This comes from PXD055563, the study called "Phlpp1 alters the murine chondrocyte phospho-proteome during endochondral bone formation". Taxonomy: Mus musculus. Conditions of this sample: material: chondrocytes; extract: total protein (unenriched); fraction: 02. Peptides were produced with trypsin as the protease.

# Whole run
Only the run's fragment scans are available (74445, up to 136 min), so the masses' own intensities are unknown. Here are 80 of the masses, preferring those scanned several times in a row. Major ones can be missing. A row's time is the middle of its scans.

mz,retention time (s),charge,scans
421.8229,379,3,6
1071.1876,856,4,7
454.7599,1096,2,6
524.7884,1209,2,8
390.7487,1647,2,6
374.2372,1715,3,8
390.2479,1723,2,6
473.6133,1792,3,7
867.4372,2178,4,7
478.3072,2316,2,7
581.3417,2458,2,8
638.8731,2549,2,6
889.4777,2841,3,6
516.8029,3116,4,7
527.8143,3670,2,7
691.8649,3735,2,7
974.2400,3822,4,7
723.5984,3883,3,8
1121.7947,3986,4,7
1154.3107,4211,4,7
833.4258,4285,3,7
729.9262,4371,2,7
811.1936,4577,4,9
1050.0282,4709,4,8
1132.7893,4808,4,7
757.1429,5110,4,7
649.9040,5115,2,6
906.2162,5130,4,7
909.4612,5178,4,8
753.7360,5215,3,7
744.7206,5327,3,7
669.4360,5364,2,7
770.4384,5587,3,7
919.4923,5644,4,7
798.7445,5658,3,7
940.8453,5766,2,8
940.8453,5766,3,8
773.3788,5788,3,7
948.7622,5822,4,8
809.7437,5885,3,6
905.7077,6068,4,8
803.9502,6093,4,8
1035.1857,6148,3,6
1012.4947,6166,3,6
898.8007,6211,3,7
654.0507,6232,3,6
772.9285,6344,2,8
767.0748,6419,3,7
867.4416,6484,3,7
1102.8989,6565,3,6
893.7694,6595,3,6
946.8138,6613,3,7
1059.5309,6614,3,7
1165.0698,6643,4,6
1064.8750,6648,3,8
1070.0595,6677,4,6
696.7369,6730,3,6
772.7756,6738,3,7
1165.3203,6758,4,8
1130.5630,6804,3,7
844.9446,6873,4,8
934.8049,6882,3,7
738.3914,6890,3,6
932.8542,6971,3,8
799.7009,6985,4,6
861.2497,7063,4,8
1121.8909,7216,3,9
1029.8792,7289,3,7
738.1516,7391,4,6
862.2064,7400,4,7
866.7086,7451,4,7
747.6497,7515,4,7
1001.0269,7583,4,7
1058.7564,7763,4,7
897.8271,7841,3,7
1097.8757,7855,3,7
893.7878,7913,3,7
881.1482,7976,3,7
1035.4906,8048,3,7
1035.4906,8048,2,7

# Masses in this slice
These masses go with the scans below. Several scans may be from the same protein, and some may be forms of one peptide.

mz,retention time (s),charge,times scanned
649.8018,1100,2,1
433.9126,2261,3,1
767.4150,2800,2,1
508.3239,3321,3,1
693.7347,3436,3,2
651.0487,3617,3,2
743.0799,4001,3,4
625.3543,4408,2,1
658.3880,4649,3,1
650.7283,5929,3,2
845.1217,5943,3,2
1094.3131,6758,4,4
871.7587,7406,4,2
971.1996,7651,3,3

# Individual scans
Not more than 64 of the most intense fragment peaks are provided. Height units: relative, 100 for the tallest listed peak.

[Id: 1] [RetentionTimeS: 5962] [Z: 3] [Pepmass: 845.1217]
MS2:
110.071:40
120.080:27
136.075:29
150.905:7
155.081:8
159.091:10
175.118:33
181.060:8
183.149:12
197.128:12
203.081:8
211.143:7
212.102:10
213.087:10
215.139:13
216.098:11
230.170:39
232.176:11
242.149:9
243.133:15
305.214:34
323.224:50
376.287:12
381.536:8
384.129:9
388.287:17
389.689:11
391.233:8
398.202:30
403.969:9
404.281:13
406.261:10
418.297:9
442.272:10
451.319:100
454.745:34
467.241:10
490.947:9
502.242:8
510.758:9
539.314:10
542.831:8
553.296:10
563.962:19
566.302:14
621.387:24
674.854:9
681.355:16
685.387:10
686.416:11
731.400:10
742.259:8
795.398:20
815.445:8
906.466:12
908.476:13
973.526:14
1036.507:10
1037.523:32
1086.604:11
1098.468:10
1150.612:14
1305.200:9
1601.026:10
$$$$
Best candidate: (tmtpro)-TM(ox)QNLEIELQSQLSM(ox)K(tmtpro)
Confidence in the match: 99%
From: Keratin, type I cytoskeletal 14 (KRT14, P02533, Homo sapiens) (or a close relative), a common contaminant
Annotated peaks:
305.214: whole tag
406.261: b1
451.319: y1
553.296: b2
621.387: y3-CH4SO
681.355: b3
685.387: y3
731.400: b4-CH4SO
795.398: b4
908.476: b5
973.526: b6-CH4SO
1037.523: b6
1086.604: b7-CH4SO
1150.612: b7

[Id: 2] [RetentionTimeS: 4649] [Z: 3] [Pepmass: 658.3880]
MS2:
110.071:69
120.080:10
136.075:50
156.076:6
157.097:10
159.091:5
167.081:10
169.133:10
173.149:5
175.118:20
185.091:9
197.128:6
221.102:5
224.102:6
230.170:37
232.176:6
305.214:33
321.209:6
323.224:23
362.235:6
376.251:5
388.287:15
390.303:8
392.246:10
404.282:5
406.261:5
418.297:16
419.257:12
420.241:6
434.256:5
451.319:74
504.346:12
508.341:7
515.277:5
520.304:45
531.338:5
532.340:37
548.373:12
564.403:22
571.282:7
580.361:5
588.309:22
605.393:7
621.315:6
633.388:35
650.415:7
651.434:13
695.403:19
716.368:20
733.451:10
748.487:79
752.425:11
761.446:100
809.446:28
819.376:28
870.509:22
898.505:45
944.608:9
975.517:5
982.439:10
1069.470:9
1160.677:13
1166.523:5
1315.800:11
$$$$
Best candidate: (tmtpro)-SQLQHMPVPSIK(tmtpro)
Confidence in the match: 99%
From: Replication protein A 32 kDa subunit (Rpa2, Q62193)
Annotated peaks:
110.071: immonium H
157.097: int PS-CO
167.081: int PS-H2O
169.133: int PV-CO
185.091: int PS
197.128: int PV
305.214: whole tag
392.246: b1
451.319: y1
515.277: b6²⁺
520.304: b2
564.403: y2
605.393: a3
633.388: b3
651.434: y3
733.451: a4
748.487: y4
761.446: b4
870.509: a5
898.505: b5
944.608: y6

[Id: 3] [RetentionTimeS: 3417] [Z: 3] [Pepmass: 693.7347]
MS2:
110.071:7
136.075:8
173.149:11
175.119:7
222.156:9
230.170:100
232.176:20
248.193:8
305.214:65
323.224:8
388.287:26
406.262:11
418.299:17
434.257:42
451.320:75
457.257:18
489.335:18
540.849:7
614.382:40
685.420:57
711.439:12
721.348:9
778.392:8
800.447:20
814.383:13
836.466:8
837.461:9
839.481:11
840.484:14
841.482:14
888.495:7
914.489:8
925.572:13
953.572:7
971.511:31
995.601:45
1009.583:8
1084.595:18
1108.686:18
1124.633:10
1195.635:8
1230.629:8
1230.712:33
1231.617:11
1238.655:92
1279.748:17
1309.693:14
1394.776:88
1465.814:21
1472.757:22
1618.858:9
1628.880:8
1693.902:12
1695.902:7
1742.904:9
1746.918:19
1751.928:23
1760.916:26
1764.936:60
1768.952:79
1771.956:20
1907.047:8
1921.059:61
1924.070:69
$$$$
Best candidate: (tmtpro)-EK(tmtpro)ELGNDAYK(tmtpro)
Confidence in the match: 99%
From: Stress-induced-phosphoprotein 1 (Stip1, Q60864)
Annotated peaks:
136.075: immonium Y
305.214: whole tag
406.262: a1
434.257: b1
451.320: y1
614.382: y2
685.420: y3
800.447: y4
914.489: y5
971.511: y6
995.601: b3
1084.595: y7
1108.686: b4
1195.635: y8-H2O
1279.748: b6
1394.776: b7
1465.814: b8
1628.880: b9

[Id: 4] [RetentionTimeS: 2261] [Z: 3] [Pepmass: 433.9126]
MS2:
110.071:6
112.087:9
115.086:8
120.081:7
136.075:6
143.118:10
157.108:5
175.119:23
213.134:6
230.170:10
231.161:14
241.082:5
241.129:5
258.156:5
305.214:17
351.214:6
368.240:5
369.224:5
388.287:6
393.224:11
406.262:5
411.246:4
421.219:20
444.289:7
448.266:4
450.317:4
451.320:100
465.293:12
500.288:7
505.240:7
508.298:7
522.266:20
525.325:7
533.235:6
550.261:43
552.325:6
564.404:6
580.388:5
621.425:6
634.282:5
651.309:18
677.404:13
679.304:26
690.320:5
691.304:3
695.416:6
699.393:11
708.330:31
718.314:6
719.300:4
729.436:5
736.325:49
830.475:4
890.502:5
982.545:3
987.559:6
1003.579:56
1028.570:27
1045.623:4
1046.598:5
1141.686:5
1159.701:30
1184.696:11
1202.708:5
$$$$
Best candidate: RTYEEGLK(tmtpro)
Confidence in the match: 99%
From: Stress-induced-phosphoprotein 1 (Stip1, Q60864)
Annotated peaks:
112.087: immonium R-NH3
136.075: immonium Y
241.129: b2-NH3
258.156: b2
305.214: whole tag
393.224: a3
421.219: b3
451.320: y1
522.266: a4
533.235: b4-NH3
550.261: b4
564.404: y2
621.425: y3
651.309: a5
679.304: b5
708.330: a6
718.314: b6-H2O
719.300: b6-NH3
736.325: b6

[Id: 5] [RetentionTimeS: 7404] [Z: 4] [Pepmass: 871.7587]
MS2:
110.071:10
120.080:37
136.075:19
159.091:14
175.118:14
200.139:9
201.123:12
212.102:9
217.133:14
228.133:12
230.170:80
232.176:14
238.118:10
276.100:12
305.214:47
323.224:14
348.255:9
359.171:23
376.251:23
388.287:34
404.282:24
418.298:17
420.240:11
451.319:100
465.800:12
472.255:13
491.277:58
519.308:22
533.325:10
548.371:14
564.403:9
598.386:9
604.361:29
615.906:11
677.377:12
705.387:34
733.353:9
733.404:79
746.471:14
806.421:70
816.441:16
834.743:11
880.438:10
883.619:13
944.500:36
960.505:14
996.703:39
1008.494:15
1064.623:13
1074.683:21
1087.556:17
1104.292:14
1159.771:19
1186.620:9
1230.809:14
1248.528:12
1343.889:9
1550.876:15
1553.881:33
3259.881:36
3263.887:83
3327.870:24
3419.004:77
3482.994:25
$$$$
Best candidate: (tmtpro)-ADLEM(ox)QIESLK(tmtpro)EELAYLK(tmtpro)K(tmtpro)
Confidence in the match: 99%
From: Keratin, type I cytoskeletal 14 (KRT14, P02533, Homo sapiens) (or a close relative), a common contaminant
Annotated peaks:
136.075: immonium Y
305.214: whole tag
348.255: a1
376.251: b1
451.319: y1
491.277: b2
604.361: b3
615.906: y5²⁺
733.404: b4
816.441: b5-CH4SO
880.438: b5
883.619: y2
944.500: b6-CH4SO
996.703: y3
1008.494: b6
1159.771: y4
1186.620: b8-CH4SO
1230.809: y5
1343.889: y6

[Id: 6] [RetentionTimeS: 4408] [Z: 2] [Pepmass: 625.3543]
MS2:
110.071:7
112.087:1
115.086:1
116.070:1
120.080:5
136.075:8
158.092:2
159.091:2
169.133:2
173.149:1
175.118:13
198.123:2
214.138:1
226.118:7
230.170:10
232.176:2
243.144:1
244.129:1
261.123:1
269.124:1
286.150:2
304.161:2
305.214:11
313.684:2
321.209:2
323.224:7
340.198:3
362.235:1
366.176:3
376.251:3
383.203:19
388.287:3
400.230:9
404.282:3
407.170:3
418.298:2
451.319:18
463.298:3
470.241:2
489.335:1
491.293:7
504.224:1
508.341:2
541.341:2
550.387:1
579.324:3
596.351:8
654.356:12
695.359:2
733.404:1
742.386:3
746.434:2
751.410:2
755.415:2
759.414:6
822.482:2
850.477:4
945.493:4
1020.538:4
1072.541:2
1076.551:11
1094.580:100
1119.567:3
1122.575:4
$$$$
Best candidate: (tmtpro)-WYPVPQR
Confidence in the match: 99%
From: Polypeptide N-acetylgalactosaminyltransferase 1 (Galnt1, O08912) (or a close relative)
Annotated peaks:
112.087: immonium R-NH3
136.075: immonium Y
158.092: y1-NH3
159.091: immonium W
175.118: y1
286.150: y2-NH3
305.214: whole tag
383.203: y3-NH3
400.230: y3
463.298: a1
491.293: b1
579.324: y5-NH3
596.351: y5
654.356: b2
733.404: b3-H2O
742.386: y6-NH3
751.410: b3
759.414: y6
822.482: a4
850.477: b4

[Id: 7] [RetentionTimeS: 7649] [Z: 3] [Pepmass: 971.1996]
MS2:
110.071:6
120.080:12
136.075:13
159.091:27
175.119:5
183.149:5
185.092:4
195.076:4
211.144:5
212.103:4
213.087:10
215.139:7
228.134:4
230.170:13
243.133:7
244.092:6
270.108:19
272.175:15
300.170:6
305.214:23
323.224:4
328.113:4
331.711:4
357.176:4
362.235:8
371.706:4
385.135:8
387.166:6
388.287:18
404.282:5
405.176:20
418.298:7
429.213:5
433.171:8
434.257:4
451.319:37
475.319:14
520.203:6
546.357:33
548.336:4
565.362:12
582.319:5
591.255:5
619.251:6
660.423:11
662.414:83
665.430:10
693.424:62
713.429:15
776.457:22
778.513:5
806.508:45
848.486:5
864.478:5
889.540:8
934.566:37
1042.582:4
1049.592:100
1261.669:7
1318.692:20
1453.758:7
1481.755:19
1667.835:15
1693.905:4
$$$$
Best candidate: (tmtpro)-GLAFIQDPDGYWIEILNPNK(tmtpro)
Confidence in the match: 99%
From: Lactoylglutathione lyase (Glo1, Q9CPU0)
Annotated peaks:
120.080: immonium F
136.075: immonium Y
159.091: immonium W
185.092: int DP-CO
212.103: int NP
213.087: int DP
215.139: int IE-CO
228.134: int LN
243.133: int IE
244.092: int QD
270.108: int PDG
272.175: int WI-CO
300.170: int WI
305.214: whole tag
328.113: int DPD
331.711: y3²⁺
357.176: int IQD
362.235: b1
385.135: int DPDG
429.213: int WIE
433.171: int PDGY
451.319: y1
475.319: b2
546.357: b3
548.336: y2-NH3
565.362: y2
619.251: int PDGYW
662.414: y3
665.430: a4
693.424: b4
776.457: y4
778.513: a5
806.508: b5
889.540: y5
934.566: b6
1049.592: b7
1261.669: b9
1318.692: b10
1453.758: a11
1481.755: b11
1667.835: b12

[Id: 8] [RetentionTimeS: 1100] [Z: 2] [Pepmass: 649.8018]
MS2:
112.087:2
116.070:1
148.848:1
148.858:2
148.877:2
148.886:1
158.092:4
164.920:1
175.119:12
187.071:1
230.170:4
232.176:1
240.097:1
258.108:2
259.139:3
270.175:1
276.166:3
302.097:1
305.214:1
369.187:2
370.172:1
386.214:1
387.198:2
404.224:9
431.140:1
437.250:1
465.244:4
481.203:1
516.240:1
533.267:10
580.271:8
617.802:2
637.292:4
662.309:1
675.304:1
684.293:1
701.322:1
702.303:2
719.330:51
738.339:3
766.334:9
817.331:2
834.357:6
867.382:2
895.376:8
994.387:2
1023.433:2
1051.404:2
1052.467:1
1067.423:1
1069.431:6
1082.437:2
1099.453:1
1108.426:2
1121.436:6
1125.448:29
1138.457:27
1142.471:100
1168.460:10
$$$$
Best candidate: (tmtpro)-C(cam)DGEEQTR
Confidence in the match: 99%
From: NIF3-like protein 1 (Nif3l1, Q9EQ80)
Annotated peaks:
112.087: immonium R-NH3
158.092: y1-NH3
175.119: y1
259.139: y2-NH3
276.166: y2
302.097: int DGE
305.214: whole tag
386.214: y3-H2O
387.198: y3-NH3
404.224: y3
431.140: int DGEE
437.250: a1
465.244: b1
516.240: y4-NH3
533.267: y4
580.271: b2
637.292: b3
662.309: y5
701.322: y6-H2O
702.303: y6-NH3
719.330: y6
738.339: a4
766.334: b4
817.331: y7-NH3
834.357: y7
867.382: a5
895.376: b5
1023.433: b6

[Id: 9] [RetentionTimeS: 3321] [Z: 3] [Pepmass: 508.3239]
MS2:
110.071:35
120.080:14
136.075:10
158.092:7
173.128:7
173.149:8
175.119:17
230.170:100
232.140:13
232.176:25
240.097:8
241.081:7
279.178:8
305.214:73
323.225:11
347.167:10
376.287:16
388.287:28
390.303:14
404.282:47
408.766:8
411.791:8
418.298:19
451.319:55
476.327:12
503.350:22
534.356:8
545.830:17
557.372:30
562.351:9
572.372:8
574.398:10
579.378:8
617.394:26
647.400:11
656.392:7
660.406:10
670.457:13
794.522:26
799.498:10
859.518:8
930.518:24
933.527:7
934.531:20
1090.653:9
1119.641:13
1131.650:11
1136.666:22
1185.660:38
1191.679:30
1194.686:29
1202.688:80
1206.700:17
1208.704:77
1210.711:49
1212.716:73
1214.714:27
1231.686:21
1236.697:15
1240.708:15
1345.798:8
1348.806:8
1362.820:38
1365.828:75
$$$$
Best candidate: (tmtpro)-LRLEQQK(tmtpro)
Confidence in the match: 90%
From: Golgi resident protein GCP60 (Acbd3, Q8BMP6)
Annotated peaks:
305.214: whole tag
390.303: a1
408.766: b4²⁺
418.298: b1
451.319: y1
557.372: b2-NH3
562.351: y2-NH3
574.398: b2
579.378: y2
670.457: b3-NH3
799.498: b4-NH3

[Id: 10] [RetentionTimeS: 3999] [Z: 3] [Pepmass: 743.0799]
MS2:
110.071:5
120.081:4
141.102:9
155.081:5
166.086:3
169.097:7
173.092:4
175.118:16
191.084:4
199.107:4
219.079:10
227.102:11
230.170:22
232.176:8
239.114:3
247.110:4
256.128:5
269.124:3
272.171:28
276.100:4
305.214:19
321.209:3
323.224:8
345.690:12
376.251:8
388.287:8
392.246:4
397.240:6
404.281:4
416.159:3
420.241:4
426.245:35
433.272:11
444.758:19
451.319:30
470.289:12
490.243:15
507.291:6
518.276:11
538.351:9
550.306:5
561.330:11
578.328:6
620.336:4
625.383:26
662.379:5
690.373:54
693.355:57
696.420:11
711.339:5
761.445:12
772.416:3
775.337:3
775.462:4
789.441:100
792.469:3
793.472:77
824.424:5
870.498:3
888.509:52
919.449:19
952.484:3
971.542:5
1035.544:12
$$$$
Best candidate: (tmtpro)-QQEVVM(ox)AGASLPASSK(tmtpro)
Confidence in the match: 99%
From: Golgi resident protein GCP60 (Acbd3, Q8BMP6)
Annotated peaks:
141.102: int PA-CO
169.097: int PA
191.084: int M(ox)A-CO
219.079: int M(ox)A
247.110: int VM(ox)
256.128: int PAS
276.100: int M(ox)AG
305.214: whole tag
397.240: y5²⁺
433.272: b1
451.319: y1
538.351: y2
561.330: b2
625.383: y3
662.379: a3
690.373: b3
696.420: y4
761.445: a4
772.416: b4-NH3
775.462: y5-H2O
789.441: b4
793.472: y5
870.498: b5-H2O
888.509: b5
971.542: b6-CH4SO
1035.544: b6

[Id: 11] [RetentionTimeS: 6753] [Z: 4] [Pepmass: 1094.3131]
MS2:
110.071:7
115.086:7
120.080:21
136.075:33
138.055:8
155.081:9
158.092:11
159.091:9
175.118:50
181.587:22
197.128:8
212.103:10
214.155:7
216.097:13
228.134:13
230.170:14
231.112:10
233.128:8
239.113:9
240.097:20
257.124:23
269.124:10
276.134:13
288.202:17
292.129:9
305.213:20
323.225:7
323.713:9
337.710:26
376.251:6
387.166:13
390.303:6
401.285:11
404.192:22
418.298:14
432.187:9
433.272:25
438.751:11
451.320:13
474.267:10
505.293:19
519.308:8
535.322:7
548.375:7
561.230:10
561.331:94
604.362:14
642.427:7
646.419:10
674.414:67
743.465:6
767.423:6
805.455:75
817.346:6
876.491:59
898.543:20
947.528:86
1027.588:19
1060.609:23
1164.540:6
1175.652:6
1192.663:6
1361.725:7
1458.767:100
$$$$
Best candidate: (tmtpro)-QQIMAALNSQTAVQFQQYAAQQYPGNYEQQQILIR
Confidence in the match: 90%
From: Golgi resident protein GCP60 (Acbd3, Q8BMP6)
Annotated peaks:
120.080: immonium F
136.075: immonium Y
155.081: int PG
158.092: y1-NH3
175.118: y1
216.097: int SQ
228.134: int LN
257.124: int QQ
269.124: int PGN
276.134: int QF
288.202: y2
292.129: int QY
305.213: whole tag
401.285: y3
404.192: int QFQ
432.187: int YPGN
433.272: b1
505.293: y8-H2O²⁺
561.230: int PGNYE
561.331: b2
642.427: y5
646.419: a3
674.414: b3
805.455: b4
876.491: b5
898.543: y7
947.528: b6
1027.588: y8
1060.609: b7
1361.725: y11
1458.767: y12

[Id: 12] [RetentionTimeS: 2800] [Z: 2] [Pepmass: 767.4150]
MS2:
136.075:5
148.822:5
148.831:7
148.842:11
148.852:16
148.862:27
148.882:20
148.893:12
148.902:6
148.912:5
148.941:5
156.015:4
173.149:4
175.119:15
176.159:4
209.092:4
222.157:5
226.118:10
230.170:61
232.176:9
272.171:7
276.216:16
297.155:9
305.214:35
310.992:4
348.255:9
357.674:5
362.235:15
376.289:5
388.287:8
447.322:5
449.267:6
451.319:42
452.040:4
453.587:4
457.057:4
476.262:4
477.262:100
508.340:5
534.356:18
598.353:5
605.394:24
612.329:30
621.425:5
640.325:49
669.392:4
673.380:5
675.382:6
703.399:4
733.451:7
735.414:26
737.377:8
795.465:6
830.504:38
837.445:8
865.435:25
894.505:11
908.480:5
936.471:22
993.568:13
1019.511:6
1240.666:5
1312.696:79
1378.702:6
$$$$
Best candidate: (tmtpro)-GDYPQAM(ox)K(tmtpro)
Confidence in the match: 99%
From: Stress-induced-phosphoprotein 1 (Stip1, Q60864)
Annotated peaks:
136.075: immonium Y
297.155: int PQA
305.214: whole tag
362.235: b1
449.267: a2
451.319: y1
477.262: b2
534.356: y2-CH4SO
598.353: y2
605.394: y3-CH4SO
612.329: a3
640.325: b3
669.392: y3
733.451: y4-CH4SO
735.414: prec-CH4SO²⁺
737.377: b4
830.504: y5-CH4SO
837.445: a5
865.435: b5
894.505: y5
908.480: a6
936.471: b6
993.568: y6-CH4SO
1019.511: b7-CH4SO

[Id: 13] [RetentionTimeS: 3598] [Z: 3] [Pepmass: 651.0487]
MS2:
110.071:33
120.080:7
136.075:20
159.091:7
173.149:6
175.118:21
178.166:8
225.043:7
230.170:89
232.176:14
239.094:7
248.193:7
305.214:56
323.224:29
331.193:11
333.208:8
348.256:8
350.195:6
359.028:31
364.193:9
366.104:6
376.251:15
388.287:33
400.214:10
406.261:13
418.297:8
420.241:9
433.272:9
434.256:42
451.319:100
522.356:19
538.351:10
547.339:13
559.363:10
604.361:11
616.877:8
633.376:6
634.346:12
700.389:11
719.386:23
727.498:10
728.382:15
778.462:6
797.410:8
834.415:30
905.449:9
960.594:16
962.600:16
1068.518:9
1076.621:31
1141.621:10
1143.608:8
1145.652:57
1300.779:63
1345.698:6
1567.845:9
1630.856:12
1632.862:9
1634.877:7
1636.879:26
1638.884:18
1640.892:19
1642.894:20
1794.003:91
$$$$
Best candidate: (tmtpro)-ELGN(deam)DAYK(tmtpro)K(tmtpro)
Confidence in the match: 99%
From: Stress-induced-phosphoprotein 1 (Stip1, Q60864)
Annotated peaks:
136.075: immonium Y
305.214: whole tag
406.261: a1
434.256: b1
451.319: y1
547.339: b2
559.363: y4²⁺
604.361: b3
616.877: y5²⁺
719.386: b4
834.415: b5
905.449: b6
1068.518: b7

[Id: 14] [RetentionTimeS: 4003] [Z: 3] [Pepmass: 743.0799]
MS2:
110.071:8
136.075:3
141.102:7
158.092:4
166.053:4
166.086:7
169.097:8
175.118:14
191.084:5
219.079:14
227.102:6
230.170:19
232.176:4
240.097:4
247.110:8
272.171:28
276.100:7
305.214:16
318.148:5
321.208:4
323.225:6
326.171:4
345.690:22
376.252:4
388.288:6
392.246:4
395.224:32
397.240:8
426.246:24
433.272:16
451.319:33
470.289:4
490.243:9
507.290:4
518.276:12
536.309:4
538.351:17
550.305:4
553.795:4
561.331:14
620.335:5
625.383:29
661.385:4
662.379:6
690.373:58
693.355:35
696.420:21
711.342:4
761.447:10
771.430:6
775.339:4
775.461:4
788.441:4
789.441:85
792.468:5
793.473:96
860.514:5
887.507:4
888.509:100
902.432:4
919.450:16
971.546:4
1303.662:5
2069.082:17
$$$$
The same precursor as scan 10 and at about the same time. Recurring here: that scan's b4, b5, y1, y2, y3, y4, y5 and y5²⁺.
Best candidate: (tmtpro)-QQEVVM(ox)AGASLPASSK(tmtpro)
Confidence in the match: 99%
From: Golgi resident protein GCP60 (Acbd3, Q8BMP6)
Annotated peaks:
141.102: int PA-CO
169.097: int PA
191.084: int M(ox)A-CO
219.079: int M(ox)A
247.110: int VM(ox)
276.100: int M(ox)AG
305.214: whole tag
318.148: int VM(ox)A
397.240: y5²⁺
433.272: b1
451.319: y1
538.351: y2
561.331: b2
625.383: y3
662.379: a3
690.373: b3
696.420: y4
761.447: a4
771.430: b4-H2O
775.461: y5-H2O
789.441: b4
793.473: y5
860.514: a5
888.509: b5
971.546: b6-CH4SO
1303.662: b10-H2O

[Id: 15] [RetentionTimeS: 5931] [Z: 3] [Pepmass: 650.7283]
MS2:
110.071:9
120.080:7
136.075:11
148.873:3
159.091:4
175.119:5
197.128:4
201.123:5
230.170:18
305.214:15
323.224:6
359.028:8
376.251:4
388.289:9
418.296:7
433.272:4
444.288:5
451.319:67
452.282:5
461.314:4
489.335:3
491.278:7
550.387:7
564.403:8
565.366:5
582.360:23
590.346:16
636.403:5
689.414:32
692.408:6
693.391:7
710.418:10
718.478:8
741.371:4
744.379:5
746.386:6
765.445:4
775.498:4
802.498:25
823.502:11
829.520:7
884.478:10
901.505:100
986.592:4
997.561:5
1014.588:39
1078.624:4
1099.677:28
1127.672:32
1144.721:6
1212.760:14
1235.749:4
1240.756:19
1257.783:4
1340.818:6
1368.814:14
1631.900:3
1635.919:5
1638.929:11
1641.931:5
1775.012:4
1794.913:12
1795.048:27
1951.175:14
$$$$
Best candidate: (tmtpro)-RPVEDLILQMK(tmtpro)
Confidence in the match: 99%
From: DEAH (Asp-Glu-Ala-His) box polypeptide 37 (Dhx37, Q6NZL1)
Annotated peaks:
197.128: int PV
305.214: whole tag
451.319: y1
461.314: b1
582.360: y2
692.408: y3-H2O
693.391: y3-NH3
710.418: y3
823.502: y4
884.478: b5-NH3
901.505: b5
986.592: a6
997.561: b6-NH3
1014.588: b6
1099.677: a7
1127.672: b7
1212.760: a8
1240.756: b8
1340.818: a9
1368.814: b9

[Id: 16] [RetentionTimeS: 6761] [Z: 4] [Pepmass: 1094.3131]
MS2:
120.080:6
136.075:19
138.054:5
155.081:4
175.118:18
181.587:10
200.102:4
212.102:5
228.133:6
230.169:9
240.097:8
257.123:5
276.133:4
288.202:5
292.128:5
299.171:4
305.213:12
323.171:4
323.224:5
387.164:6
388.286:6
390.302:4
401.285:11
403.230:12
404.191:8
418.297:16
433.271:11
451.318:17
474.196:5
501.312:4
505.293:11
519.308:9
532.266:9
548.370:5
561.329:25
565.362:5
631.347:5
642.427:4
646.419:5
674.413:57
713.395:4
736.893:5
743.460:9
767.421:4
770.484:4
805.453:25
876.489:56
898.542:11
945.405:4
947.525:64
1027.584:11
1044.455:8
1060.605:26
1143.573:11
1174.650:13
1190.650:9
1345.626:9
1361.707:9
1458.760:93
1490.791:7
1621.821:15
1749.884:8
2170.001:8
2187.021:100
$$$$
The same precursor as scan 11 and at about the same time. The peaks in common include scan 11's y1, y2, y3, y5, y7, y8, y11 and y12.
Best candidate: (tmtpro)-QQIMAALNSQTAVQFQQYAAQQYPGNYEQQQILIR
Confidence in the match: 99%
From: Golgi resident protein GCP60 (Acbd3, Q8BMP6)
Annotated peaks:
120.080: immonium F
136.075: immonium Y
155.081: int PG
175.118: y1
200.102: int AQ
228.133: int LN
257.123: int QQ
276.133: int QF
288.202: y2
292.128: int QY
299.171: int ALN
305.213: whole tag
401.285: y3
404.191: int QFQ
433.271: b1
505.293: y8-H2O²⁺
561.329: b2
642.427: y5
646.419: a3
674.413: b3
770.484: y6
805.453: b4
876.489: b5
898.542: y7
947.525: b6
1027.584: y8
1060.605: b7
1174.650: b8
1190.650: y9
1361.707: y11
1458.760: y12
1490.791: b11
1621.821: y13
1749.884: y14

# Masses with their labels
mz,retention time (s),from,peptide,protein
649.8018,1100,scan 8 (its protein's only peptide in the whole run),(tmtpro)-C(cam)DGEEQTR,Nif3l1 (rests on one peptide)
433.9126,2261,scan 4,RTYEEGLK(tmtpro),Stip1
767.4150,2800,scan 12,(tmtpro)-GDYPQAM(ox)K(tmtpro),Stip1
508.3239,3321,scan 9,(tmtpro)-LRLEQQK(tmtpro),Acbd3
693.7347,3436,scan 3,(tmtpro)-EK(tmtpro)ELGNDAYK(tmtpro),Stip1
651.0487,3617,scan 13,(tmtpro)-ELGN(deam)DAYK(tmtpro)K(tmtpro),Stip1
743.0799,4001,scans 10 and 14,(tmtpro)-QQEVVM(ox)AGASLPASSK(tmtpro),Acbd3
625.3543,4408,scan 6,(tmtpro)-WYPVPQR,Galnt1 (or a close relative)
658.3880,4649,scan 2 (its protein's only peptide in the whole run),(tmtpro)-SQLQHMPVPSIK(tmtpro),Rpa2 (rests on one peptide)
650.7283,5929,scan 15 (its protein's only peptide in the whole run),(tmtpro)-RPVEDLILQMK(tmtpro),Dhx37 (rests on one peptide)
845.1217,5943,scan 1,(tmtpro)-TM(ox)QNLEIELQSQLSM(ox)K(tmtpro),"KRT14 of Homo sapiens (or a close relative), a contaminant"
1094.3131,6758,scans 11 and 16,(tmtpro)-QQIMAALNSQTAVQFQQYAAQQYPGNYEQQQILIR,Acbd3
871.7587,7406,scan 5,(tmtpro)-ADLEM(ox)QIESLK(tmtpro)EELAYLK(tmtpro)K(tmtpro),"KRT14 of Homo sapiens (or a close relative), a contaminant"
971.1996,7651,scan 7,(tmtpro)-GLAFIQDPDGYWIEILNPNK(tmtpro),Glo1

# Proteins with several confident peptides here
- Scans 1 and 5: 2 peptides of Keratin, type I cytoskeletal 14 (KRT14, P02533, Homo sapiens), a common contaminant. These scans cover residues 233-251 and 337-352 of its 472 residues.
- Scans 3, 4, 12 and 13: 4 peptides of Stress-induced-phosphoprotein 1 (Stip1, Q60864). These scans cover residues 93-100, 228-238 and 374-381 of its 543 residues.
- Scans 9, 10, 11, 14 and 16: 3 peptides of Golgi resident protein GCP60 (Acbd3, Q8BMP6). These scans cover residues 234-275 and 304-319 of its 525 residues.